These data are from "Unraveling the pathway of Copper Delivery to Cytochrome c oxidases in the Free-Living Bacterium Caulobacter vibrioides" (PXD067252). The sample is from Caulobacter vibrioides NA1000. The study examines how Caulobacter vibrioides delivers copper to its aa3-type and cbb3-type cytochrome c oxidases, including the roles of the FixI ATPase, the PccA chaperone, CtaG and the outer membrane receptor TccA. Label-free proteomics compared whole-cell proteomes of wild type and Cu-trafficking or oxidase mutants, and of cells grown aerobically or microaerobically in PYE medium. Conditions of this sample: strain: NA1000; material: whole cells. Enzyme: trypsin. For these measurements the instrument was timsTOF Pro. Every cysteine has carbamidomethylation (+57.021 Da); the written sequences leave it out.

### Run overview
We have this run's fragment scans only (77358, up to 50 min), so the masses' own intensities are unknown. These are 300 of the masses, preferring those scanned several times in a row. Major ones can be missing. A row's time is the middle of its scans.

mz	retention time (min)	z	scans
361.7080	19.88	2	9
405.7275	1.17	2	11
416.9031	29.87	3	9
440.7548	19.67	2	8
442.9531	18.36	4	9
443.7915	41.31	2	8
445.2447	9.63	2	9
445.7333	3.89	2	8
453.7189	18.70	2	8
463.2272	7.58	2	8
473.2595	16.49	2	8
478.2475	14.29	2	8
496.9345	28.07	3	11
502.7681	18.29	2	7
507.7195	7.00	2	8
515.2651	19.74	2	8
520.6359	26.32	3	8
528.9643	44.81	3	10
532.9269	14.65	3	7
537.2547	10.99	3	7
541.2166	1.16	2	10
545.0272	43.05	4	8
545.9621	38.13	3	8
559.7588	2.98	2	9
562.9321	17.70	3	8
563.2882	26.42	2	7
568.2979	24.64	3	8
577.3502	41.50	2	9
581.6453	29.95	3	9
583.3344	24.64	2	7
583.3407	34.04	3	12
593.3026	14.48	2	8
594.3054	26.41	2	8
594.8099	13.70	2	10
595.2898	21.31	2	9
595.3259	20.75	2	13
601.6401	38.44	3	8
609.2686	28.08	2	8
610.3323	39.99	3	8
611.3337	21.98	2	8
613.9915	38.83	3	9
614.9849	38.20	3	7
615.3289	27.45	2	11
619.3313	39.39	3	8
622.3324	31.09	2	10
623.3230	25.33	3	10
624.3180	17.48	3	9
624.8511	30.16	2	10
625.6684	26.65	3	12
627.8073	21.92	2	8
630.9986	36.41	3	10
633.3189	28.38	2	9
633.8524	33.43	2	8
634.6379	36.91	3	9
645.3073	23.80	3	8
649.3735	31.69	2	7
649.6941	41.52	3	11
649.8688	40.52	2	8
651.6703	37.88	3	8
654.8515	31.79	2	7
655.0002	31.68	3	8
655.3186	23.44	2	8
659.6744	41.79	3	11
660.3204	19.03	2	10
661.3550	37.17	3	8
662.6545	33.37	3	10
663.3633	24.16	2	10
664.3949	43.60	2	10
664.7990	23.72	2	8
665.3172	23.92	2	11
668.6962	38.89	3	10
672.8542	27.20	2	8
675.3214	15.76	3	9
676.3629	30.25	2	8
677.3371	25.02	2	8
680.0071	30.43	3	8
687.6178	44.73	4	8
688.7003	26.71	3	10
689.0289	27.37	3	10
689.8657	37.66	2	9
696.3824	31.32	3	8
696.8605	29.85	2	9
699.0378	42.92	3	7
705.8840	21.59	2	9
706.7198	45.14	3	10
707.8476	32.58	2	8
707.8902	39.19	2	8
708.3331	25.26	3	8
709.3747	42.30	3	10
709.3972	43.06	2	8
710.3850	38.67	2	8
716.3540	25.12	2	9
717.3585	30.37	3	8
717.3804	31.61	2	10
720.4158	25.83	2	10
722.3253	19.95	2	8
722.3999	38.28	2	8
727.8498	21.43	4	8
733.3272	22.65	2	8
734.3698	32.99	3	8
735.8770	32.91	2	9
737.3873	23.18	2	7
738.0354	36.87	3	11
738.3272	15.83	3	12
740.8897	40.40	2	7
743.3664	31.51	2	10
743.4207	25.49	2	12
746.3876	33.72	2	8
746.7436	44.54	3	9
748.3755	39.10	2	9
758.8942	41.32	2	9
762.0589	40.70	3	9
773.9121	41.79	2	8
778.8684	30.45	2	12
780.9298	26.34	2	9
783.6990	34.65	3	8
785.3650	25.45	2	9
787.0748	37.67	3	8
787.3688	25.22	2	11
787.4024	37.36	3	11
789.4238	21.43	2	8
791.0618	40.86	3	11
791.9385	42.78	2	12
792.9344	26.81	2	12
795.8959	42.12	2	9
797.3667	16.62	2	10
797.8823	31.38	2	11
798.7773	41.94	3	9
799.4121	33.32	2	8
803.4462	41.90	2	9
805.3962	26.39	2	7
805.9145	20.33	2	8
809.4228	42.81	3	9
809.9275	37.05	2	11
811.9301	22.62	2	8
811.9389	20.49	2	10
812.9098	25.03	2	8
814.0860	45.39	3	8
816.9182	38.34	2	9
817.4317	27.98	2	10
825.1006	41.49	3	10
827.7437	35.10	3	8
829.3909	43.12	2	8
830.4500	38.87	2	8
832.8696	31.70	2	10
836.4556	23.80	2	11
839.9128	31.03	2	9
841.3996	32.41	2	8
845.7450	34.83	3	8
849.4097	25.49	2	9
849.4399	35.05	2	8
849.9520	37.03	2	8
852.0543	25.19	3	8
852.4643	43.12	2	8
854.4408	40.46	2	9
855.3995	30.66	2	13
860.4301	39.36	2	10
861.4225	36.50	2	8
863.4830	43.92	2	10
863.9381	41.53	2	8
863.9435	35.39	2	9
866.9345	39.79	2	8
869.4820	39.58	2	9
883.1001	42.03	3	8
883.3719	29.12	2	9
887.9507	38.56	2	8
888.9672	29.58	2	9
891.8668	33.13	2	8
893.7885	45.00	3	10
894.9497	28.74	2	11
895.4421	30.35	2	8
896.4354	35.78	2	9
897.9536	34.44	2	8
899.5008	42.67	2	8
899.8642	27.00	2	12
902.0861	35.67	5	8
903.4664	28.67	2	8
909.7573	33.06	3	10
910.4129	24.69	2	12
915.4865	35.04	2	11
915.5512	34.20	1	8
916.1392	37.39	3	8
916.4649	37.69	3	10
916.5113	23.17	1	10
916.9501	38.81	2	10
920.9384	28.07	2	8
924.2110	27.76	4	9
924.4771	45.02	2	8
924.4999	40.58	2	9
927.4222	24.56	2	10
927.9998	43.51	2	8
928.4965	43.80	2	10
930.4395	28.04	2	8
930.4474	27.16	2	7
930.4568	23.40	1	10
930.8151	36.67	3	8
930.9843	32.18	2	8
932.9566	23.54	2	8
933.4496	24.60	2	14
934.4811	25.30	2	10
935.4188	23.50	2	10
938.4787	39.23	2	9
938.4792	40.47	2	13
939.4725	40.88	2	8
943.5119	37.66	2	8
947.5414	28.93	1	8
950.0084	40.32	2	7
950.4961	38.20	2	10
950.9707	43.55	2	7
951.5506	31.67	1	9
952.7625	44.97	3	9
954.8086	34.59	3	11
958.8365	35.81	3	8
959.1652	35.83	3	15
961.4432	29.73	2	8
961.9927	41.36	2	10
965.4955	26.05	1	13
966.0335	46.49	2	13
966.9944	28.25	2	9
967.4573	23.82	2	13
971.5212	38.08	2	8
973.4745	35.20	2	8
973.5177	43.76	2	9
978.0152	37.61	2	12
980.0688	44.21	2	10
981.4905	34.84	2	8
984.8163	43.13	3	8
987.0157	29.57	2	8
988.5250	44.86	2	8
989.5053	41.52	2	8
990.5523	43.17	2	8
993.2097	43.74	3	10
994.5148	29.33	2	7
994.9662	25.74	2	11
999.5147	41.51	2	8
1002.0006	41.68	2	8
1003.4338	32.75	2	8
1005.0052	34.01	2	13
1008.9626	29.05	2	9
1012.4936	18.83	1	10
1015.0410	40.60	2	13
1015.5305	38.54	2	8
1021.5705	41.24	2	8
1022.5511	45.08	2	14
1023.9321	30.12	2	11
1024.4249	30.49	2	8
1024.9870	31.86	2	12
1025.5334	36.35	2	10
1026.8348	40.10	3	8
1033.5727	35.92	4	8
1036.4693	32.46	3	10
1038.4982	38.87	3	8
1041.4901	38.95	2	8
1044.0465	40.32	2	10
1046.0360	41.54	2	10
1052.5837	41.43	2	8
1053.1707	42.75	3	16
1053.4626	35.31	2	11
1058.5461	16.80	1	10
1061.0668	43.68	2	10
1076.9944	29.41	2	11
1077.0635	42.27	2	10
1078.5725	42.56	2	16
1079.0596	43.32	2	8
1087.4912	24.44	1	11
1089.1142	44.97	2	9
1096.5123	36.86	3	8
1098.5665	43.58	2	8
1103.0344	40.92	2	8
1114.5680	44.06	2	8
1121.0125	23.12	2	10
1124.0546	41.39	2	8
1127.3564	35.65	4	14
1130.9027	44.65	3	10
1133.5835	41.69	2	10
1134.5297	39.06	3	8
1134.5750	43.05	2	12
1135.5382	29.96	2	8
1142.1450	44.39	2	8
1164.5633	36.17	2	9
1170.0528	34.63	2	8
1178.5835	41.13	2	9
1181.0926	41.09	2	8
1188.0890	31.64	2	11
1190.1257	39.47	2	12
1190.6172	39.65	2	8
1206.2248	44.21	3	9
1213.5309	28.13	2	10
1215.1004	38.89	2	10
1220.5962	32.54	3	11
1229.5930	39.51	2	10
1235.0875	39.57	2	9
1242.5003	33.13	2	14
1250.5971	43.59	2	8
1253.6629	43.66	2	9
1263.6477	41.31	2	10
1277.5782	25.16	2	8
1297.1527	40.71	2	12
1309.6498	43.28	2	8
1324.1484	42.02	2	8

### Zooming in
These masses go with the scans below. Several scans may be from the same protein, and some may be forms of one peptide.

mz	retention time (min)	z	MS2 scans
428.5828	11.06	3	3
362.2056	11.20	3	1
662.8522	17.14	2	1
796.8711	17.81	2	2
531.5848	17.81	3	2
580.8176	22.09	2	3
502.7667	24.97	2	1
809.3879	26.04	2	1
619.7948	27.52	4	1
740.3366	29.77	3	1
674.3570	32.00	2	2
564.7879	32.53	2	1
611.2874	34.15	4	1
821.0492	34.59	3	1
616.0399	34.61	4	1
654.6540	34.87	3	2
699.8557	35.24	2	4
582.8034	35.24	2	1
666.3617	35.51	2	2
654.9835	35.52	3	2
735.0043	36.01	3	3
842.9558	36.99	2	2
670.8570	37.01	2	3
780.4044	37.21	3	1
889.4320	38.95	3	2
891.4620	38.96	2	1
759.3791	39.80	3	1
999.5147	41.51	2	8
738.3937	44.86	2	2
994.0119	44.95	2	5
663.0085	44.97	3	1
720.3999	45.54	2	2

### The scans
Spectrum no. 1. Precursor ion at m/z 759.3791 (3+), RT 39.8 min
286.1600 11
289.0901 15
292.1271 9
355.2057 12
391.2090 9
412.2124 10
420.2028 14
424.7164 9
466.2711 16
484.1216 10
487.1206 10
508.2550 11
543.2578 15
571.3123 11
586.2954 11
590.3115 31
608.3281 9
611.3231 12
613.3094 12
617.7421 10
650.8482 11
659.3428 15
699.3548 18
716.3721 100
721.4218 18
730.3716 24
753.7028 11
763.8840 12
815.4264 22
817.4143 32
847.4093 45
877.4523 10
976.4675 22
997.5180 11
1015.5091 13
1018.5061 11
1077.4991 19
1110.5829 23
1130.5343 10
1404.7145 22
Best match: IPSAVGYQ(+0.98)PTLATEMGNLQER
Confidence: medium, 80%
Alternative assignments: none in contention
Source protein: ATP synthase subunit beta (atpD, Q9A2V9), if the peptide is right
Annotation: y6 (716.3721); y7 (847.4093); b8 (817.4143); y13²⁺ (730.3716); b11-H2O (1110.5829); y8 (976.4675); y9 (1077.4991); y6-NH3 (699.3548); y5 (659.3428); b10 (1015.5091); parent-NH3³⁺ (753.7028); b10-H2O (997.5180); y10-H2O (1130.5343)

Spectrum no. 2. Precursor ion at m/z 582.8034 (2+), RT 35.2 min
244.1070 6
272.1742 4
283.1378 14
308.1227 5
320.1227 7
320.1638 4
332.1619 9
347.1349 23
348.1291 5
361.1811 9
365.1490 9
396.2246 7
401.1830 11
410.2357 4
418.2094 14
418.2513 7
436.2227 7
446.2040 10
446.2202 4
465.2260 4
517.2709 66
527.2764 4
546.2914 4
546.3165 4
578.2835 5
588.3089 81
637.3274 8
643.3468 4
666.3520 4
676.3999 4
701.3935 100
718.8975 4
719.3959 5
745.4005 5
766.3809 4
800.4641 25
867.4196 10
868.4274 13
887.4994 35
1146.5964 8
Best match: GGYSVLAGVGER
Confidence: high, 99%
Alternative assignments: none in contention
Source protein: ATP synthase subunit beta (atpD, Q9A2V9)
Annotation: y7 (701.3935); y6 (588.3089); y5 (517.2709); y9 (887.4994); y8 (800.4641); b4-H2O (347.1349); b5-H2O (446.2040); b4 (365.1490); y3 (361.1811); GYS internal (308.1227)

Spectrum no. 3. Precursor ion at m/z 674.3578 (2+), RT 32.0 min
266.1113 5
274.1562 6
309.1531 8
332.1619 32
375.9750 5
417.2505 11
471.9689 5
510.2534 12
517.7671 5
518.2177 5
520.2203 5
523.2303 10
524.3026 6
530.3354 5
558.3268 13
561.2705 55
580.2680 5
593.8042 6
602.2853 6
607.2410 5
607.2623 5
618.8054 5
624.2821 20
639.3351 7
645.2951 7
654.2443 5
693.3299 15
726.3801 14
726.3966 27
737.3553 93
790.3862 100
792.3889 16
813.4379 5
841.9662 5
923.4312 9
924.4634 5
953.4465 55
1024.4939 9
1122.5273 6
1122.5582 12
Best match: LLPAYPGVSM(+15.99)QR
Confidence: fairly high, 90%
Alternative assignments: none in contention
Source protein: Phosphoglycerate kinase (pgk, B8H4J9)
Annotation: y7 (790.3862); y10²⁺ (561.2705); y8 (953.4465); PAY internal (332.1619); y6 (693.3299); b5 (558.3268); y9 (1024.4939); y4-NH3 (520.2203); a5 (530.3354)

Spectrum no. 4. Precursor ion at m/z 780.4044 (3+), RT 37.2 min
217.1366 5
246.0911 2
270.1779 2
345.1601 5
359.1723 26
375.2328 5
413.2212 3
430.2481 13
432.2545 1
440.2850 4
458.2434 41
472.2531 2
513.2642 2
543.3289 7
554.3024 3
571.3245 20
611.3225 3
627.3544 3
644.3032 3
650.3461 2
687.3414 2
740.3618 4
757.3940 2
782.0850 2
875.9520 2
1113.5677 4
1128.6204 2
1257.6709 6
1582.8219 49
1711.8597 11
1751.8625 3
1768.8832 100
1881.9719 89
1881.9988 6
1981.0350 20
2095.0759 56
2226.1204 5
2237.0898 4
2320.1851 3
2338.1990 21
Best match: IMNVIGEPIDEQGPIRSDISR
Confidence: high, 99%
Alternative assignments: none in contention
Source protein: ATP synthase subunit beta (atpD, Q9A2V9)
Annotation: y16 (1768.8832); y17 (1881.9719); y19 (2095.0759); y14 (1582.8219); b4 (458.2434); b3 (359.1723); b5 (571.3245); y18 (1981.0350); a4 (430.2481); y15 (1711.8597); a5 (543.3289); y11 (1257.6709); y3 (375.2328); a2 (217.1366); y20 (2226.1204); MNV internal (345.1601); y20²⁺ (1113.5677); b7-NH3 (740.3618); b5-NH3 (554.3024); b6-NH3 (611.3225); y16-NH3 (1751.8625); b7 (757.3940); y10 (1128.6204); MN internal (246.0911); y16-H2O²⁺ (875.9520); y4-H2O (472.2531)

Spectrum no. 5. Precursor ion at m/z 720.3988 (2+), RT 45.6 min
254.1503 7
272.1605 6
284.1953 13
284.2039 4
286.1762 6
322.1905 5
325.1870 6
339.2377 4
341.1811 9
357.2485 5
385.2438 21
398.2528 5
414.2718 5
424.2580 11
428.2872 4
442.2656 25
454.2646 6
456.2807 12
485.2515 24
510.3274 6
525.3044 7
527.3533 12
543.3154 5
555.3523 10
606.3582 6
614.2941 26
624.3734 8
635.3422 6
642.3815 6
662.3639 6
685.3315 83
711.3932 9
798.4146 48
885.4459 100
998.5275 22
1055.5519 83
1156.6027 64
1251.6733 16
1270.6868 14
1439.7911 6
Best match: VALTGLSIAEYFR
Confidence: high, 99%
Alternative assignments: none in contention
Source protein: ATP synthase subunit beta (atpD, Q9A2V9)
Annotation: y7 (885.4459); y5 (685.3315); y9 (1055.5519); y10 (1156.6027); y6 (798.4146); y4 (614.2941); b5 (442.2656); y3 (485.2515); y8 (998.5275); b4 (385.2438); y11-H2O (1251.6733); b3 (284.1953); a6 (527.3533); b5-H2O (424.2580); b6 (555.3523); parent-H2O²⁺ (711.3932); b7-H2O (624.3734); LTG-H2O internal (254.1503); b7 (642.3815); LTG internal (272.1605); parent (1439.7911); y11²⁺ (635.3422); ALT internal (286.1762); a4 (357.2485); y2 (322.1905); a5 (414.2718)

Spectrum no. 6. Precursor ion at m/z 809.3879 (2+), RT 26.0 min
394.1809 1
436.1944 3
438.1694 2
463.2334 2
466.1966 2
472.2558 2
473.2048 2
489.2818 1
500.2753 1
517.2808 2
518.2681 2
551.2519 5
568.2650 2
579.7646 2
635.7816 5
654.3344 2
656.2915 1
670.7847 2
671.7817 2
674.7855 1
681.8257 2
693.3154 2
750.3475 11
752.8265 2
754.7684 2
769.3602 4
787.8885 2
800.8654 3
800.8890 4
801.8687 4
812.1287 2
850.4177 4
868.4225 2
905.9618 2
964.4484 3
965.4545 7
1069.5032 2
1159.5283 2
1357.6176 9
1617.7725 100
Best match: LFAQGHDVGGSLCEK
Confidence: high, 99%
Alternative assignments: none in contention
Source protein: Phosphoglycerate kinase (pgk, B8H4J9)
Annotation: parent (1617.7725); y7 (750.3475); y13 (1357.6176); b10-NH3 (965.4545); y10²⁺ (551.2519); b7 (769.3602); b8-H2O (850.4177); parent-NH3²⁺ (800.8654); y3 (436.1944); y9 (964.4484); b6 (654.3344); b5 (517.2808); b9²⁺ (463.2334); b11 (1069.5032); b8 (868.4225); y6 (693.3154); y11²⁺ (579.7646); AQGH internal (394.1809); a5 (489.2818)

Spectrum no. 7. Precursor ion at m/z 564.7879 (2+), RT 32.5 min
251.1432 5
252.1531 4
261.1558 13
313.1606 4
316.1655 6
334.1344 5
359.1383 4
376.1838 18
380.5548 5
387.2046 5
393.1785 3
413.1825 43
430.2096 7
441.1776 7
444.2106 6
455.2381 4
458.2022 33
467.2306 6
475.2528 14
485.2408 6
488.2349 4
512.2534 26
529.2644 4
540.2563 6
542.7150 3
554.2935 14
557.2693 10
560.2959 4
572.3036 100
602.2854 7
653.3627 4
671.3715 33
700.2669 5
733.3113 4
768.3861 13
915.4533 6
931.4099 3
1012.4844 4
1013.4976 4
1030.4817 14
Best match: VD(-18.01)FNVPVDGGK
Confidence: fairly high, 85%
Alternative assignments: none in contention
Source protein: Phosphoglycerate kinase (pgk, B8H4J9)
Annotation: y6 (572.3036); y7 (671.3715); b4 (458.2022); y4 (376.1838); y5 (475.2528); y6-H2O (554.2935); y8-NH3 (768.3861); y3 (261.1558); b5 (557.2693); b4-NH3 (441.1776); a4 (430.2096); a3 (316.1655); y9-NH3 (915.4533); y10-NH3 (1012.4844); y7-H2O (653.3627)

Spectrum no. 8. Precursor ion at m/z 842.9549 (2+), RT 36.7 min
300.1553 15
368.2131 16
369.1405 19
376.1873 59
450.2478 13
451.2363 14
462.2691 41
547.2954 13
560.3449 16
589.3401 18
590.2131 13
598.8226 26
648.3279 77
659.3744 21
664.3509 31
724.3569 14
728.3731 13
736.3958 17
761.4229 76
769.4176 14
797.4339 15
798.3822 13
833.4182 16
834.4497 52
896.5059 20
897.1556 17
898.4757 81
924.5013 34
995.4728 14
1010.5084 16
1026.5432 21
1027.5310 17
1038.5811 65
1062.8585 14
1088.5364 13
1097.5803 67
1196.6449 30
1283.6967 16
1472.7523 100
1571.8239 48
Best match: LVFEVAQHLGQ(+0.98)STVR
Confidence: high, 98%
Alternative assignments: none in contention
Source protein: ATP synthase subunit beta (atpD, Q9A2V9)
Annotation: y13 (1472.7523); y8 (898.4757); y6 (648.3279); y7 (761.4229); y10 (1097.5803); VFE internal (376.1873); parent-NH3²⁺ (834.4497); y14 (1571.8239); y4 (462.2691); b8 (924.5013); y11 (1196.6449); y11²⁺ (598.8226); y9 (1026.5432); b6 (659.3744); a8 (896.5059); EVA internal (300.1553); b7-H2O (769.4176); y13-NH3²⁺ (728.3731); AQHL internal (450.2478)

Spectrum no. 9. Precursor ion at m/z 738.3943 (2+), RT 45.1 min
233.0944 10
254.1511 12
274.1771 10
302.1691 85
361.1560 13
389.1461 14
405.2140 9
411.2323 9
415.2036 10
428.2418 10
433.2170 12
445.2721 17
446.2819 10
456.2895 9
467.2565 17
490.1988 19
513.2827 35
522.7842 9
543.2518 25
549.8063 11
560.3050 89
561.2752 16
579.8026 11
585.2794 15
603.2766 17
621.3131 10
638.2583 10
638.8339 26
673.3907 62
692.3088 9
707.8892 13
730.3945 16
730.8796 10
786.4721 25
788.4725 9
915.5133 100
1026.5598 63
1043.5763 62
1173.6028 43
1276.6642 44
Best match: TVTMQELIN(+0.98)NIAK
Confidence: fairly high, 90%
Alternative assignments: TVTMQELINN(+0.98)IAK [very low, 10%]
Source protein: ATP synthase subunit beta (atpD, Q9A2V9)
Annotation under the best match: y8 (915.5133); y5 (560.3050); b3 (302.1691); y9-NH3 (1026.5598); y6 (673.3907); y9 (1043.5763); y9-H2O²⁺ (513.2827); b5-H2O (543.2518); y7 (786.4721); TMQE internal (490.1988); y4 (445.2721); b5 (561.2752); TMQ internal (361.1560); b4 (433.2170); b4-H2O (415.2036); a3 (274.1771); TM internal (233.0944)

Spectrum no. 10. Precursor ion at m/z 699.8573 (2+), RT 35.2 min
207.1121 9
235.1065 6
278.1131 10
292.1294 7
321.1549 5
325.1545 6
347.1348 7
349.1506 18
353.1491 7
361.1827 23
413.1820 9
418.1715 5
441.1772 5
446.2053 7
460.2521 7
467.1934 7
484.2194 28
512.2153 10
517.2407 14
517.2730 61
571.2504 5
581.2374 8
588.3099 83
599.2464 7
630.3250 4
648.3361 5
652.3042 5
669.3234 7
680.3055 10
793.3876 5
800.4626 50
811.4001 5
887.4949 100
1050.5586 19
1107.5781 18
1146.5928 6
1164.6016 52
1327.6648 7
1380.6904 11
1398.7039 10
Compared with scan 2, this peptide measures about 234.11 Da heavier. Recurring here: scan 2's y3, y5, y6, y8 and y9. Shifted by that mass: that scan's b4 to 599.2464 (b6 here).
Best match: AYGGYSVLAGVGER
Confidence: high, 99%
Alternative assignments: none in contention
Source protein: ATP synthase subunit beta (atpD, Q9A2V9)
Annotation: y9 (887.4949); y6 (588.3099); y5 (517.2730); y12 (1164.6016); y8 (800.4626); a5 (484.2194); y3 (361.1827); y10 (1050.5586); y11 (1107.5781); b4 (349.1506); YGG internal (278.1131); b7-H2O (680.3055); b5 (512.2153); parent (1398.7039); a2 (207.1121); b6-H2O (581.2374); y4 (460.2521); b3 (292.1294); y13 (1327.6648); b6 (599.2464); y12-H2O (1146.5928); b2 (235.1065); a4 (321.1549); a6 (571.2504); YGGY internal (441.1772); b8 (811.4001); b8-H2O (793.3876)

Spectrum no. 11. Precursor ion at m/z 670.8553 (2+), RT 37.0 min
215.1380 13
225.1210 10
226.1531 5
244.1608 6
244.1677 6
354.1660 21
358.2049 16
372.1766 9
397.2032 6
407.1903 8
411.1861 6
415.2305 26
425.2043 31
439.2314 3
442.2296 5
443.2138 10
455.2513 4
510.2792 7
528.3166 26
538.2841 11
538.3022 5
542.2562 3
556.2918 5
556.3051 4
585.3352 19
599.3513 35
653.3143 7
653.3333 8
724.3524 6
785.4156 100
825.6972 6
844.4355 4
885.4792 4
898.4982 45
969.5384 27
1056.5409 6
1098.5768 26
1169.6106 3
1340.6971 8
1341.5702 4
Best match: ELEALDAALGNPK
Confidence: high, 99%
Alternative assignments: none in contention
Source protein: Phosphoglycerate kinase (pgk, B8H4J9)
Annotation: y8 (785.4156); y9 (898.4982); y6 (599.3513); b4-H2O (425.2043); y10 (969.5384); y5 (528.3166); y11 (1098.5768); y4 (415.2305); b3-H2O (354.1660); y3 (358.2049); a2 (215.1380); b5-H2O (538.2841); b4 (443.2138); b2-H2O (225.1210); b3 (372.1766); parent (1340.6971); b6-H2O (653.3143); y2 (244.1677); b7-H2O (724.3524); b5 (556.2918); y2-H2O (226.1531)

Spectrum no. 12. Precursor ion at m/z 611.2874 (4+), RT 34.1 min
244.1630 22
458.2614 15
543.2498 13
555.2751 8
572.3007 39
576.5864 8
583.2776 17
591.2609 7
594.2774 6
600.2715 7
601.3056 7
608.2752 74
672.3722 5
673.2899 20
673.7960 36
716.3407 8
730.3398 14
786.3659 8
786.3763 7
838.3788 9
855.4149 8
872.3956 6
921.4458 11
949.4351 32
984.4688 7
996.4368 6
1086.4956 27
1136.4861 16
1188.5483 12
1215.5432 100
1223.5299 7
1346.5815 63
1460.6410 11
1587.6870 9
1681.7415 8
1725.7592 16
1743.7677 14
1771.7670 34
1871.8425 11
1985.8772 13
Best match: TREGNDLYHEMIE(-18.01)SNVNVDPK
Confidence: low, 55%
Alternative assignments: TREGNDLYHEMIES(-18.01)NVNVDPK [very low, 30%]
Source protein: ATP synthase subunit beta (atpD, Q9A2V9)
Annotation under the best match: b10 (1215.5432); b10²⁺ (608.2752); b11 (1346.5815); y5 (572.3007); b11²⁺ (673.7960); b15 (1771.7670); b8 (949.4351); b9 (1086.4956); y2 (244.1630); b6 (673.2899); y4 (458.2614); b12²⁺ (730.3398); a15 (1743.7677); a8 (921.4458); y8-NH3 (855.4149); y5-NH3 (555.2751); b7 (786.3763); b15³⁺ (591.2609)

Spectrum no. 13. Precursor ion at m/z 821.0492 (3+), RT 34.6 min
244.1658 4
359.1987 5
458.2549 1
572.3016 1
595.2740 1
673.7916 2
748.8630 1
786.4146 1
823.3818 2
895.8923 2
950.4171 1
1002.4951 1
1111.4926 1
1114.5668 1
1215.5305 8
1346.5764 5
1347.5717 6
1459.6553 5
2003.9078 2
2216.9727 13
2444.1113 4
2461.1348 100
Best match: TREGNDLYHEMIESNVNVDPK picked at isotope +1
Confidence: low, 50%
Alternative assignments: TREGNDLYHEMIESN(+0.98)VNVDPK [very low, 30%]
Source protein: ATP synthase subunit beta (atpD, Q9A2V9)
Annotation under the best match: b19 (2216.9727); b10 (1215.5305); b11 isotope (1347.5717); b11 (1346.5764); b12 (1459.6553); y2 (244.1658); b11²⁺ (673.7916); y10 (1114.5668); y4 (458.2549); y5 (572.3016)

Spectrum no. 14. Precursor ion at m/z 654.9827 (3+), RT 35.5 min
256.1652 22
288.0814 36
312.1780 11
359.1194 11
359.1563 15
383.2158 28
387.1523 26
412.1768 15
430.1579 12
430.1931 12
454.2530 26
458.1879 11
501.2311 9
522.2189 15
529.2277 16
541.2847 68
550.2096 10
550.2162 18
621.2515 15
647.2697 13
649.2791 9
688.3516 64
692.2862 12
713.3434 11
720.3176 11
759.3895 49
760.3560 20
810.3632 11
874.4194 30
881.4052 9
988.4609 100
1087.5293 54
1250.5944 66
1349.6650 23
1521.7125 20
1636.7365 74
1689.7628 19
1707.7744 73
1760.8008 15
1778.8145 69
Best match: ALAAN(+0.98)GDVYVNDAFSAAHR
Confidence: fairly high, 95%
Alternative assignments: none in contention
Source protein: Phosphoglycerate kinase (pgk, B8H4J9)
Annotation: y9 (988.4609); y15 (1636.7365); y16 (1707.7744); y17 (1778.8145); y5 (541.2847); y11 (1250.5944); y6 (688.3516); y10 (1087.5293); y7 (759.3895); N(+0.98)GD internal (288.0814); y8 (874.4194); y3 (383.2158); y4 (454.2530); N(+0.98)GDV internal (387.1523); y12 (1349.6650); b3 (256.1652); y14 (1521.7125); y16-H2O (1689.7628); y17-H2O (1760.8008); AN(+0.98)GD internal (359.1194); y15-NH3²⁺ (810.3632); b8 (713.3434); y2 (312.1780)

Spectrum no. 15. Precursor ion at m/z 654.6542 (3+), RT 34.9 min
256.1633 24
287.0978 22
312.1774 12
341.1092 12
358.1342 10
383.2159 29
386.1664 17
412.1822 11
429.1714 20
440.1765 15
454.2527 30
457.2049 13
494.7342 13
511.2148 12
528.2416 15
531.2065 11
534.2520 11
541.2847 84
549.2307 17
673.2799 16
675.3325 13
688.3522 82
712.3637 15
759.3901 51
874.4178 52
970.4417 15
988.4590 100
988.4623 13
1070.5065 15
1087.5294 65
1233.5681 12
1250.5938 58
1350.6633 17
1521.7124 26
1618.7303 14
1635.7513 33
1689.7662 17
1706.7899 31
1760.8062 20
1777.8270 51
Relative to scan 14, the neutral mass is about 0.99 Da lighter. Shared peaks include scan 14's y5, y6, y7, y8, y9, y10, y11 and y14. Moved by the same mass: that scan's b8 to 712.3637, y15 to 1635.7513, y16 to 1706.7899, y17 to 1777.8270.
Best match: ALAANGDVYVNDAFSAAHR
Confidence: high, 99%
Alternative assignments: none in contention
Source protein: Phosphoglycerate kinase (pgk, B8H4J9)
Annotation: y9 (988.4590); y5 (541.2847); y6 (688.3522); y10 (1087.5294); y11 (1250.5938); y8 (874.4178); y7 (759.3901); y17 (1777.8270); y15 (1635.7513); y16 (1706.7899); y4 (454.2527); y3 (383.2159); y14 (1521.7124); b3 (256.1633); NGD internal (287.0978); y17-NH3 (1760.8062); y16-NH3 (1689.7662); NGDV internal (386.1664); b8 (712.3637); y9-H2O (970.4417); y15-NH3 (1618.7303); y9²⁺ (494.7342); y12²⁺ (675.3325); y2 (312.1774); y11-NH3 (1233.5681); ANGD internal (358.1342)

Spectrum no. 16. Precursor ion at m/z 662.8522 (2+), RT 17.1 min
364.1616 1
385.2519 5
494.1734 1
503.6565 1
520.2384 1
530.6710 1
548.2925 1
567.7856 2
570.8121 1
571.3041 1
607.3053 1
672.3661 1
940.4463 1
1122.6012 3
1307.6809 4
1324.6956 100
Best match: GQPVRDTGEPIR
Confidence: low, 60%
Alternative assignments: none in contention
Source protein: ATP synthase subunit beta (atpD, Q9A2V9), if the peptide is right
Annotation: parent (1324.6956); y3 (385.2519); y10-NH3 (1122.6012); b9 (940.4463); y6 (672.3661)

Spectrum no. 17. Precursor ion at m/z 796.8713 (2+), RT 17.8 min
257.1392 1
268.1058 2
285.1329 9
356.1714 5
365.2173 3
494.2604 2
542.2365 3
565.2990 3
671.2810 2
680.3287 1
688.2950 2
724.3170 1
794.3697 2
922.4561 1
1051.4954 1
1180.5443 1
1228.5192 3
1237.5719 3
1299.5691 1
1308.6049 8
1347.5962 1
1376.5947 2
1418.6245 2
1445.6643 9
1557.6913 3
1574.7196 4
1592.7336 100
Best match: FHAGEEKNDAEFAK
Confidence: high, 99%
Alternative assignments: none in contention
Source protein: Phosphoglycerate kinase (pgk, B8H4J9)
Annotation: parent (1592.7336); y13 (1445.6643); b2 (285.1329); y12 (1308.6049); b3 (356.1714); b11 (1228.5192); y11 (1237.5719); b5 (542.2365); y5 (565.2990); y3 (365.2173); b6 (671.2810); y7 (794.3697); y4 (494.2604); b12²⁺ (688.2950); a2 (257.1392); y8 (922.4561); y9 (1051.4954); y6 (680.3287); y10 (1180.5443)

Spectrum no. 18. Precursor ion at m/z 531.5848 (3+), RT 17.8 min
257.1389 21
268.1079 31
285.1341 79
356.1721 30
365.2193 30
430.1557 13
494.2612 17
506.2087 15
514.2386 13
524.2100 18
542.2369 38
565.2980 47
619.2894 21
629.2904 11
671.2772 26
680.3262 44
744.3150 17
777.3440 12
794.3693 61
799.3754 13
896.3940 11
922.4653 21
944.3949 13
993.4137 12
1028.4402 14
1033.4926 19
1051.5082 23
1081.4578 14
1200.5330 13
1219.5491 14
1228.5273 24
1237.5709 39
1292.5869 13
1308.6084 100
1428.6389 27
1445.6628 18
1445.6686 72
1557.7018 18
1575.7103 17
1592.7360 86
Same neutral mass as scan 17, at another charge and at about the same time. Shared peaks include that scan's y5, y6, y7, y8, y9, y11, y12 and y13.
Best match: FHAGEEKNDAEFAK
Confidence: high, 99%
Alternative assignments: none in contention
Source protein: Phosphoglycerate kinase (pgk, B8H4J9)
Annotation: y12 (1308.6084); parent (1592.7360); b2 (285.1341); y7 (794.3693); y5 (565.2980); y6 (680.3262); y11 (1237.5709); b5 (542.2369); y3 (365.2193); b3 (356.1721); b6 (671.2772); b11 (1228.5273); y9 (1051.5082); y8 (922.4653); a2 (257.1389); y11²⁺ (619.2894); y9-H2O (1033.4926); y13 (1445.6628); y4 (494.2612); b9-NH3²⁺ (506.2087); b9 (1028.4402); b7 (799.3754); NDAE internal (430.1557); a11 (1200.5330); a5 (514.2386); y7-NH3 (777.3440); b8-NH3 (896.3940)

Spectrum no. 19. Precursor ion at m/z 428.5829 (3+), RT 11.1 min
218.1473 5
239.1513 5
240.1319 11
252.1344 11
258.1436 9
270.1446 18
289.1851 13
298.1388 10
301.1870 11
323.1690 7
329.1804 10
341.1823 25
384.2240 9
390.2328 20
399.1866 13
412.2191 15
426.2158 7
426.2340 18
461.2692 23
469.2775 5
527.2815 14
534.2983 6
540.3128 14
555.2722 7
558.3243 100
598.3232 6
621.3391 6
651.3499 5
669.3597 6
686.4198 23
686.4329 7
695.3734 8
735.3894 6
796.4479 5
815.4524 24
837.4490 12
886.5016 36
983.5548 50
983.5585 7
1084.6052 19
Best match: AKTPAEKPATAAK
Confidence: high, 99%
Alternative assignments: none in contention
Source protein: ATP synthase subunit beta (atpD, Q9A2V9)
Annotation: y6 (558.3243); y10 (983.5548); y9 (886.5016); PATA internal (341.1823); y8 (815.4524); y7 (686.4198); y5 (461.2692); y4 (390.2328); y11 (1084.6052); PAEK internal (426.2340); TPA internal (270.1446); PATAA internal (412.2191); y6-H2O (540.3128); TPAE internal (399.1866); y3 (289.1851); EK-H2O internal (240.1319); TPA-H2O internal (252.1344); b3 (301.1870); AEK internal (329.1804); PAE internal (298.1388); EK internal (258.1436); b6 (598.3232); y11-NH3²⁺ (534.2983); b5 (469.2775); y2 (218.1473)

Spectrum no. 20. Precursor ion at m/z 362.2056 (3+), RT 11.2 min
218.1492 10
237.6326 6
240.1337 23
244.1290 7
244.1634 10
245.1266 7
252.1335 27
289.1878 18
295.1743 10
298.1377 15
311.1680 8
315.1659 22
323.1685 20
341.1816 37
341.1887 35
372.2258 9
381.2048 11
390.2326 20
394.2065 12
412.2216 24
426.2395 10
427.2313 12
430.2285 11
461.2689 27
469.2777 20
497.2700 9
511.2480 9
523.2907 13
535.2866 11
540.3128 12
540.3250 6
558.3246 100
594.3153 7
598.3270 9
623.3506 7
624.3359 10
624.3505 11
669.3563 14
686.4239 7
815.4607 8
Against scan 19, this peptide measures about 199.13 Da lighter. Shared peaks include scan 19's y2, y3, y4, y5, y6, y7 and y8.
Best match: TPAEKPATAAK
Confidence: high, 99%
Alternative assignments: none in contention
Source protein: ATP synthase subunit beta (atpD, Q9A2V9)
Annotation: y6 (558.3246); PATA internal (341.1816); y5 (461.2689); b3-H2O (252.1335); PATAA internal (412.2216); ATAA internal (315.1659); y4 (390.2326); y3 (289.1878); PAE internal (298.1377); PAEKP internal (523.2907); y6-H2O (540.3128); b6 (624.3359); y2 (218.1492); y4-H2O (372.2258); y8 (815.4607); y7 (686.4239); ATA internal (244.1290)

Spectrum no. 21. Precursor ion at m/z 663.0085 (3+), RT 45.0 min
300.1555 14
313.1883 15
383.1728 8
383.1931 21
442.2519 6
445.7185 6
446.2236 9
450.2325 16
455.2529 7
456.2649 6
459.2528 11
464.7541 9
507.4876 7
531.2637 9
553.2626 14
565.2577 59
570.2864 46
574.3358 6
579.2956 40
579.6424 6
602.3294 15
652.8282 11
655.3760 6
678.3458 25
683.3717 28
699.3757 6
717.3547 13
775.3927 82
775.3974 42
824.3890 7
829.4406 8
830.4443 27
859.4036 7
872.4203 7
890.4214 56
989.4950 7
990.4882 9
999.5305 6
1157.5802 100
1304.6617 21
Best match: DIAAQAIFPAVDPLDSTSR
Confidence: high, 99%
Alternative assignments: none in contention
Source protein: ATP synthase subunit beta (atpD, Q9A2V9)
Annotation: y11 (1157.5802); y7 (775.3927); y5 (565.2577); y8 (890.4214); b6 (570.2864); y11²⁺ (579.2956); b7 (683.3717); b8 (830.4443); y6 (678.3458); PAVD internal (383.1931); y12 (1304.6617); y4 (450.2325); QAI internal (313.1883); b6-NH3 (553.2626); b3 (300.1555); y12²⁺ (652.8282); y8-H2O (872.4203); y9 (989.4950); a7 (655.3760); y8²⁺ (445.7185)

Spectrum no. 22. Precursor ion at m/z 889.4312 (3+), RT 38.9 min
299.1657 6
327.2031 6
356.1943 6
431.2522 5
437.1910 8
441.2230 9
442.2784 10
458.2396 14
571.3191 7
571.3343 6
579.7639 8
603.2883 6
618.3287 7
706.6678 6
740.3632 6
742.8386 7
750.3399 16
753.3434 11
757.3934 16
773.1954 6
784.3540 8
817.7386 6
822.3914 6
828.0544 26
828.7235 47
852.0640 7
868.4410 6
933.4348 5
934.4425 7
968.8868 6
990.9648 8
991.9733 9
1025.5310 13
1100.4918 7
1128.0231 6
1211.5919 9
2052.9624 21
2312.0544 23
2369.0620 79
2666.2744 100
Best match: LAIGGGM(+15.99)ANTFLFAQGHDVGGSLCEK
Confidence: low, 60%
Alternative assignments: none in contention
Source protein: Phosphoglycerate kinase (pgk, B8H4J9), if the peptide is right
Annotation: parent (2666.2744); y23 (2369.0620); y24³⁺ (828.0544); y22 (2312.0544); y7 (750.3399); b9-NH3 (784.3540); y11²⁺ (579.7639); y21²⁺ (1128.0231); y17²⁺ (933.4348)

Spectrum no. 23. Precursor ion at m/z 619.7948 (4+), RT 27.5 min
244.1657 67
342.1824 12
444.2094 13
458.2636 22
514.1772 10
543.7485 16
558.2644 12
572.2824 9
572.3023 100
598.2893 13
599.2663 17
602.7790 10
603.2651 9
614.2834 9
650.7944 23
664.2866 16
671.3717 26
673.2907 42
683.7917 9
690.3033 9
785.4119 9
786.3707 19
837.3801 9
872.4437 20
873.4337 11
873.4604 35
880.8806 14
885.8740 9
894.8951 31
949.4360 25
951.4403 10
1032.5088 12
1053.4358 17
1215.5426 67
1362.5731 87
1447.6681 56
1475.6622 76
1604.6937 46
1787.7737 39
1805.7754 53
Best match: TREGNDLYHEM(+15.99)IESNVNVDPK
Confidence: high, 99%
Alternative assignments: none in contention
Source protein: ATP synthase subunit beta (atpD, Q9A2V9)
Annotation: y5 (572.3023); b11 (1362.5731); b12 (1475.6622); y2 (244.1657); b10 (1215.5426); a12 (1447.6681); b15 (1805.7754); b13 (1604.6937); b6 (673.2907); b15-H2O (1787.7737); b15-NH3²⁺ (894.8951); y6 (671.3717); b8 (949.4360); y4 (458.2636); y8 (872.4437); b7 (786.3707); b10-H2O²⁺ (599.2663); b9²⁺ (543.7485); IESN internal (444.2094); b5 (558.2644); y16-NH3²⁺ (951.4403); y7 (785.4119); b14-H2O²⁺ (837.3801)

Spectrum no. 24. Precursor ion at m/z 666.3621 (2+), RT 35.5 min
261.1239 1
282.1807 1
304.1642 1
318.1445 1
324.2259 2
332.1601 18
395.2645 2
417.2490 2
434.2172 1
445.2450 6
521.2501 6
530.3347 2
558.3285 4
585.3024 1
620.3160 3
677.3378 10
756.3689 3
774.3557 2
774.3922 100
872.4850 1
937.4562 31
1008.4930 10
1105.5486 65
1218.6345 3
Compared with scan 3, this peptide measures about 15.99 Da lighter. The peaks in common include scan 3's b5. Moved by the same mass: that scan's y6 to 677.3378, y7 to 774.3922, y8 to 937.4562, y9 to 1008.4930.
Best match: LLPAYPGVSMQR
Confidence: high, 99%
Alternative assignments: none in contention
Source protein: Phosphoglycerate kinase (pgk, B8H4J9)
Annotation: y7 (774.3922); y10 (1105.5486); y8 (937.4562); PAY internal (332.1601); y6 (677.3378); y9 (1008.4930); LPAY internal (445.2450); y4 (521.2501); b5 (558.3285); y11 (1218.6345); y5 (620.3160); b4 (395.2645); a5 (530.3347); b3 (324.2259); YPG internal (318.1445); y3 (434.2172); PAYPGV internal (585.3024); LPA internal (282.1807); YP internal (261.1239)

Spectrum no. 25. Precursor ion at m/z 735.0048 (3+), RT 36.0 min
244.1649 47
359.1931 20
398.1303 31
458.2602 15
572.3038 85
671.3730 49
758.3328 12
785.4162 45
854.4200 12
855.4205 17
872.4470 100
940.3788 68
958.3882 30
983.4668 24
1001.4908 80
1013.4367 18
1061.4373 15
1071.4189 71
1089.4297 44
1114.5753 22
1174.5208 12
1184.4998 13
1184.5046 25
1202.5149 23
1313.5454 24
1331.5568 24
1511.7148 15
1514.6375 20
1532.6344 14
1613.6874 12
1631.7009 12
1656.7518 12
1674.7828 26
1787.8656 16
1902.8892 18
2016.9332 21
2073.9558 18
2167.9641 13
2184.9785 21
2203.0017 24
Compared with scan 23, this peptide measures about 273.16 Da lighter. Recurring here: scan 23's y2, y4, y5, y6, y7 and y8. Moved by the same mass: that scan's b11 to 1089.4297 (b9 here), b12 to 1202.5149 (b10 here), b13 to 1331.5568 (b11 here), b15 to 1532.6344 (b13 here).
Best match: EGNDLYHEMIESNVNVDPK
Confidence: high, 99%
Alternative assignments: none in contention
Source protein: ATP synthase subunit beta (atpD, Q9A2V9)
Annotation: y8 (872.4470); y5 (572.3038); y9 (1001.4908); b9-H2O (1071.4189); b8-H2O (940.3788); y6 (671.3730); y2 (244.1649); y7 (785.4162); b9 (1089.4297); b4-H2O (398.1303); b8 (958.3882); y14 (1674.7828); b10-H2O (1184.5046); b11 (1331.5568); b11-H2O (1313.5454); parent (2203.0017); b10 (1202.5149); y10 (1114.5753); y17 (2016.9332); y3 (359.1931); y18 (2073.9558); y16 (1902.8892); y8-NH3 (855.4205); y15 (1787.8656); a9 (1061.4373); y4 (458.2602); y13 (1511.7148); b13 (1532.6344); a10 (1174.5208); b14 (1631.7009); b14-H2O (1613.6874)

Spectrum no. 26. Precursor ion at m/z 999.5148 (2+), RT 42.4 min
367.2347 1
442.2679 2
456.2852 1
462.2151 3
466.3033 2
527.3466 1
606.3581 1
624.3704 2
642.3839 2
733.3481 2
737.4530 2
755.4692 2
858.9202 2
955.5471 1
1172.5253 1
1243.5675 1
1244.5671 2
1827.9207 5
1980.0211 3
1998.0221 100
Relative to scan 5, this peptide measures about 558.23 Da heavier. Shared peaks include scan 5's b5 and b7. Moved by the same mass: scan 5's y4 to 1172.5253 (y9 here), y5 to 1243.5675 (y10 here).
Best match: VALTGLSIAEYFRDEEGK
Confidence: fairly high, 90%
Alternative assignments: none in contention
Source protein: ATP synthase subunit beta (atpD, Q9A2V9)
Annotation: parent (1998.0221); y16 (1827.9207); y4 (462.2151); b7 (642.3839); y6 (733.3481); b7-H2O (624.3704); b8 (755.4692); b5 (442.2679); b8-H2O (737.4530); b4-H2O (367.2347); y10 (1243.5675); y9 (1172.5253); b10 (955.5471)

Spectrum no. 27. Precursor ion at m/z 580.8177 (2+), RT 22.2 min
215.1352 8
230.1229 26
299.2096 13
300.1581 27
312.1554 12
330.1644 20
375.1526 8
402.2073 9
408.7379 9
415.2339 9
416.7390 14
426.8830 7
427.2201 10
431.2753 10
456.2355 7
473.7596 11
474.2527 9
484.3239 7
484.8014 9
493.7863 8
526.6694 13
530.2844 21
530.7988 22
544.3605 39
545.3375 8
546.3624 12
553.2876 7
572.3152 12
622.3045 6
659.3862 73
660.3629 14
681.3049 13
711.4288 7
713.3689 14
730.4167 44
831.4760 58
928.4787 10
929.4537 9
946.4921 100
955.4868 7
Best match: TLDTADLAGKR
Confidence: high, 99%
Alternative assignments: none in contention
Source protein: Phosphoglycerate kinase (pgk, B8H4J9)
Annotation: y9 (946.4921); y6 (659.3862); y8 (831.4760); y7 (730.4167); y5 (544.3605); ADL internal (300.1581); y10²⁺ (530.2844); b3 (330.1644); b3-H2O (312.1554); parent-NH3²⁺ (572.3152); y9²⁺ (473.7596); y9-H2O (928.4787); y4 (431.2753); y9-NH3 (929.4537); b2 (215.1352)

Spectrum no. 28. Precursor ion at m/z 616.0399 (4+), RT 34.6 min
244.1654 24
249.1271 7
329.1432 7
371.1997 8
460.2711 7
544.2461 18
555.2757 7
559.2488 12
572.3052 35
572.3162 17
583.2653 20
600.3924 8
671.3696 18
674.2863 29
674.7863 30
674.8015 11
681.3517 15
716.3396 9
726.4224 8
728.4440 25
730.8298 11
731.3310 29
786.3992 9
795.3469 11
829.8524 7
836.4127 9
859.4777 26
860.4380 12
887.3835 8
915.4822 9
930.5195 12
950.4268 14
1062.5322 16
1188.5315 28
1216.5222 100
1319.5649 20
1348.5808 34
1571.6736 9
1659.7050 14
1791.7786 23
Against scan 23, this peptide measures about 15.02 Da lighter. Shared peaks include that scan's y2, y5 and y6.
Best match: TREGN(+0.98)DLYHEMIESNVNVDPK
Confidence: fairly high, 95%
Alternative assignments: none in contention
Source protein: ATP synthase subunit beta (atpD, Q9A2V9)
Annotation: b10 (1216.5222); y5 (572.3052); b6 (674.2863); a10 (1188.5315); y2 (244.1654); b9²⁺ (544.2461); y6 (671.3696); b8 (950.4268); b14-NH3 (1659.7050); b5 (559.2488); b12²⁺ (730.8298); b13²⁺ (795.3469); b13-H2O (1571.6736); b15-NH3²⁺ (887.3835); y5-NH3 (555.2757); b14-H2O²⁺ (829.8524)

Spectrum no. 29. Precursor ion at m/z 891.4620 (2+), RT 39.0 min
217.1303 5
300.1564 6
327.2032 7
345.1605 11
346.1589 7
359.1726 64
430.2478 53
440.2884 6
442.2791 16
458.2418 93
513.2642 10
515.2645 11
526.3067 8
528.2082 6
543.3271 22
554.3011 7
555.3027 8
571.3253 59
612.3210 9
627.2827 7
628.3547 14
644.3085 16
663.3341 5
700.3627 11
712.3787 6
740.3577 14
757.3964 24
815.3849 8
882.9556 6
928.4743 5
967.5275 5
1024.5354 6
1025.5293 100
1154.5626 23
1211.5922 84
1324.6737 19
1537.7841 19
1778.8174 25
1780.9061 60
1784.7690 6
Against scan 4, this peptide measures about 557.28 Da lighter. The peaks in common include scan 4's b3, b4, b5 and b7. Shifted by that mass: that scan's y14 to 1025.5293 (y9 here), y15 to 1154.5626 (y10 here), y17 to 1324.6737 (y12 here), y19 to 1537.7841 (y14 here).
Best match: IMNVIGEPIDEQ(+0.98)GPIR
Confidence: high, 98%
Alternative assignments: none in contention
Source protein: ATP synthase subunit beta (atpD, Q9A2V9)
Annotation: y9 (1025.5293); b4 (458.2418); b11 (1211.5922); b3 (359.1726); b5 (571.3253); a4 (430.2478); b7 (757.3964); y10 (1154.5626); y12 (1324.6737); y14 (1537.7841); y4 (442.2791); b7-NH3 (740.3577); b6 (628.3547); MNV internal (345.1605); y6 (700.3627); y9²⁺ (513.2642); y7 (815.3849); NVI internal (327.2032); b5-NH3 (554.3011); parent-NH3²⁺ (882.9556); IGE internal (300.1564); y13²⁺ (712.3787); y8 (928.4743); b9 (967.5275)

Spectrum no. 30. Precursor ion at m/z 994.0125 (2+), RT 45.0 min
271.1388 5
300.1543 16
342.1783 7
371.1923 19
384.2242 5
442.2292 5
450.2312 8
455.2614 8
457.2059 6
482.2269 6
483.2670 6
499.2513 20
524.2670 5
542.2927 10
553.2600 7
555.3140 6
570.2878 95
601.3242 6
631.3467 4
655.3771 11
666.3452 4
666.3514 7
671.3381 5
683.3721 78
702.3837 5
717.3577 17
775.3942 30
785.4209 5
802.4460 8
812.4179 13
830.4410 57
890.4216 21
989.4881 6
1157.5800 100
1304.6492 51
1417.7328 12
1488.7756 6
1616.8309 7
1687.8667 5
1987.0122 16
The same neutral mass as scan 21, at another charge and at about the same time. Shared peaks include that scan's b7, b8, y4, y7, y8, y9, y11 and y12.
Best match: DIAAQAIFPAVDPLDSTSR
Confidence: high, 99%
Alternative assignments: none in contention
Source protein: ATP synthase subunit beta (atpD, Q9A2V9)
Annotation: y11 (1157.5800); b6 (570.2878); b7 (683.3721); b8 (830.4410); y12 (1304.6492); y7 (775.3942); y8 (890.4216); b5 (499.2513); b4 (371.1923); b3 (300.1543); parent (1987.0122); y13 (1417.7328); a7 (655.3771); a6 (542.2927); a8 (802.4460); y4 (450.2312); AAQA internal (342.1783); b6-NH3 (553.2600); y15 (1616.8309); y14 (1488.7756); b5-NH3 (482.2269); y9 (989.4881); AAQ internal (271.1388); y16 (1687.8667); IAAQ internal (384.2242); b7-NH3 (666.3452)

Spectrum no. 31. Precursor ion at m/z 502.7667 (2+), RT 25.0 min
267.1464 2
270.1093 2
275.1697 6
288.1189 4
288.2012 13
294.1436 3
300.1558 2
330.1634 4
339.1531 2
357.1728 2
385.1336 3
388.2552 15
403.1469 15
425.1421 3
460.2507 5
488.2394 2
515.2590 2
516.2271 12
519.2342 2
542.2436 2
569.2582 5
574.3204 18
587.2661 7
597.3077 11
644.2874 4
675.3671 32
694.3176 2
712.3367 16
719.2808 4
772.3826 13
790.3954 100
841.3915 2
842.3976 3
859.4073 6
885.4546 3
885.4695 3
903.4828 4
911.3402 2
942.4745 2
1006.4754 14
Compared with scan 27, this peptide measures about 156.10 Da lighter. Shared peaks include scan 27's b3. Moved by the same mass: that scan's y4 to 275.1697 (y3 here), y5 to 388.2552 (y4 here), y7 to 574.3204 (y6 here), y8 to 675.3671 (y7 here), y9 to 790.3954 (y8 here).
Best match: TLDTADLAGK
Confidence: high, 99%
Alternative assignments: none in contention
Source protein: Phosphoglycerate kinase (pgk, B8H4J9)
Annotation: y8 (790.3954); y7 (675.3671); y6 (574.3204); y4 (388.2552); DTAD internal (403.1469); y8-H2O (772.3826); y3 (275.1697); y9 (903.4828); b3 (330.1634); DTA internal (288.1189); y9-H2O (885.4695); DTA-H2O internal (270.1093); ADL internal (300.1558)

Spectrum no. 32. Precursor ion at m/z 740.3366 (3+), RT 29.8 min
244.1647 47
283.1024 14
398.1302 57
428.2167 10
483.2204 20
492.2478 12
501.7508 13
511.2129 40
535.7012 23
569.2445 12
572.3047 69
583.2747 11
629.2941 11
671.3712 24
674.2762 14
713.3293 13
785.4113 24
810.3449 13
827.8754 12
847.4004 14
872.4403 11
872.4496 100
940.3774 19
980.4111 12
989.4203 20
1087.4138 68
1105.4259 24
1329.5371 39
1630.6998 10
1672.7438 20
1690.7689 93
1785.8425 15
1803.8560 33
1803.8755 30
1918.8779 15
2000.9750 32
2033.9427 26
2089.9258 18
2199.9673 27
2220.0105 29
Relative to scan 25, the neutral mass is about 16.00 Da heavier. Recurring here: that scan's y2, y5, y6, y7 and y8. Moved by the same mass: that scan's b9 to 1105.4259, y14 to 1690.7689, y15 to 1803.8560, y16 to 1918.8779, y18 to 2089.9258.
Best match: EGNDLYHEM(+15.99)IESNVNVDPK
Confidence: high, 99%
Alternative assignments: none in contention
Source protein: ATP synthase subunit beta (atpD, Q9A2V9)
Annotation: y8 (872.4496); y14 (1690.7689); y5 (572.3047); b9-H2O (1087.4138); b4-H2O (398.1302); y2 (244.1647); b5-H2O (511.2129); b11-H2O (1329.5371); y15 (1803.8560); y6 (671.3712); b9 (1105.4259); y7 (785.4113); y14-H2O (1672.7438); b8-H2O (940.3774); y18 (2089.9258); y15-H2O (1785.8425); y16 (1918.8779); b3-H2O (283.1024); b11²⁺ (674.2762); y9-H2O²⁺ (492.2478); y8-NH3²⁺ (428.2167)

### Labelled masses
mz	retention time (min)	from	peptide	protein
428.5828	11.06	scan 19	AKTPAEKPATAAK	atpD
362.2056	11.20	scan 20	TPAEKPATAAK	atpD
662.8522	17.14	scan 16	GQPVRDTGEPIR (uncertain)	atpD, if the peptide is right
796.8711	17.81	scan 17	FHAGEEKNDAEFAK	pgk
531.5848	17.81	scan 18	FHAGEEKNDAEFAK	pgk
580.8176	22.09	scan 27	TLDTADLAGKR	pgk
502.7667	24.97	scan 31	TLDTADLAGK	pgk
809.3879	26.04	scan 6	LFAQGHDVGGSLCEK	pgk
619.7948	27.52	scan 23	TREGNDLYHEM(+15.99)IESNVNVDPK	atpD
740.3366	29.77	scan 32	EGNDLYHEM(+15.99)IESNVNVDPK	atpD
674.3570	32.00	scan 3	LLPAYPGVSM(+15.99)QR	pgk
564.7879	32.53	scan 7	VD(-18.01)FNVPVDGGK	pgk
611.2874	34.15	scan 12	TREGNDLYHEMIE(-18.01)SNVNVDPK (site uncertain)	atpD
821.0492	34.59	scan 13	TREGNDLYHEMIESNVNVDPK picked at isotope +1 (uncertain)	atpD
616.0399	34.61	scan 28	TREGN(+0.98)DLYHEMIESNVNVDPK	atpD
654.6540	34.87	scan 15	ALAANGDVYVNDAFSAAHR	pgk
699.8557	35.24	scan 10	AYGGYSVLAGVGER	atpD
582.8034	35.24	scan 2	GGYSVLAGVGER	atpD
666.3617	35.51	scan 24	LLPAYPGVSMQR	pgk
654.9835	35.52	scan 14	ALAAN(+0.98)GDVYVNDAFSAAHR	pgk
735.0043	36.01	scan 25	EGNDLYHEMIESNVNVDPK	atpD
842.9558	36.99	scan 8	LVFEVAQHLGQ(+0.98)STVR	atpD
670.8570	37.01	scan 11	ELEALDAALGNPK	pgk
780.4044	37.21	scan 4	IMNVIGEPIDEQGPIRSDISR	atpD
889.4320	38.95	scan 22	LAIGGGM(+15.99)ANTFLFAQGHDVGGSLCEK (uncertain)	pgk, if the peptide is right
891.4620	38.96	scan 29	IMNVIGEPIDEQ(+0.98)GPIR	atpD
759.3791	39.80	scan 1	IPSAVGYQ(+0.98)PTLATEMGNLQER (uncertain)	atpD, if the peptide is right
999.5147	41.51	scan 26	VALTGLSIAEYFRDEEGK	atpD
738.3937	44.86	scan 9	TVTMQELIN(+0.98)NIAK (site uncertain)	atpD
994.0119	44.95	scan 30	DIAAQAIFPAVDPLDSTSR	atpD
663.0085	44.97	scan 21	DIAAQAIFPAVDPLDSTSR	atpD
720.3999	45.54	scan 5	VALTGLSIAEYFR	atpD

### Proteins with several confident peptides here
- Scans 2, 4, 5, 8, 9, 10, 12, 13, 19, 20, 21, 23, 25, 26, 28, 29, 30 and 32: 13 peptides of ATP synthase subunit beta (atpD, Q9A2V9). These scans cover residues 2-14, 101-115, 150-170, 219-266, 294-311 and 400-418 of its 539 residues. Scans 1 and 16 may belong here too.
- Scans 3, 6, 7, 11, 14, 15, 17, 18, 24, 27 and 31: 8 peptides of Phosphoglycerate kinase (pgk, B8H4J9). These scans cover residues 5-15, 20-30, 119-151, 162-186 and 226-240 of its 396 residues. Scan 22 may belong here too.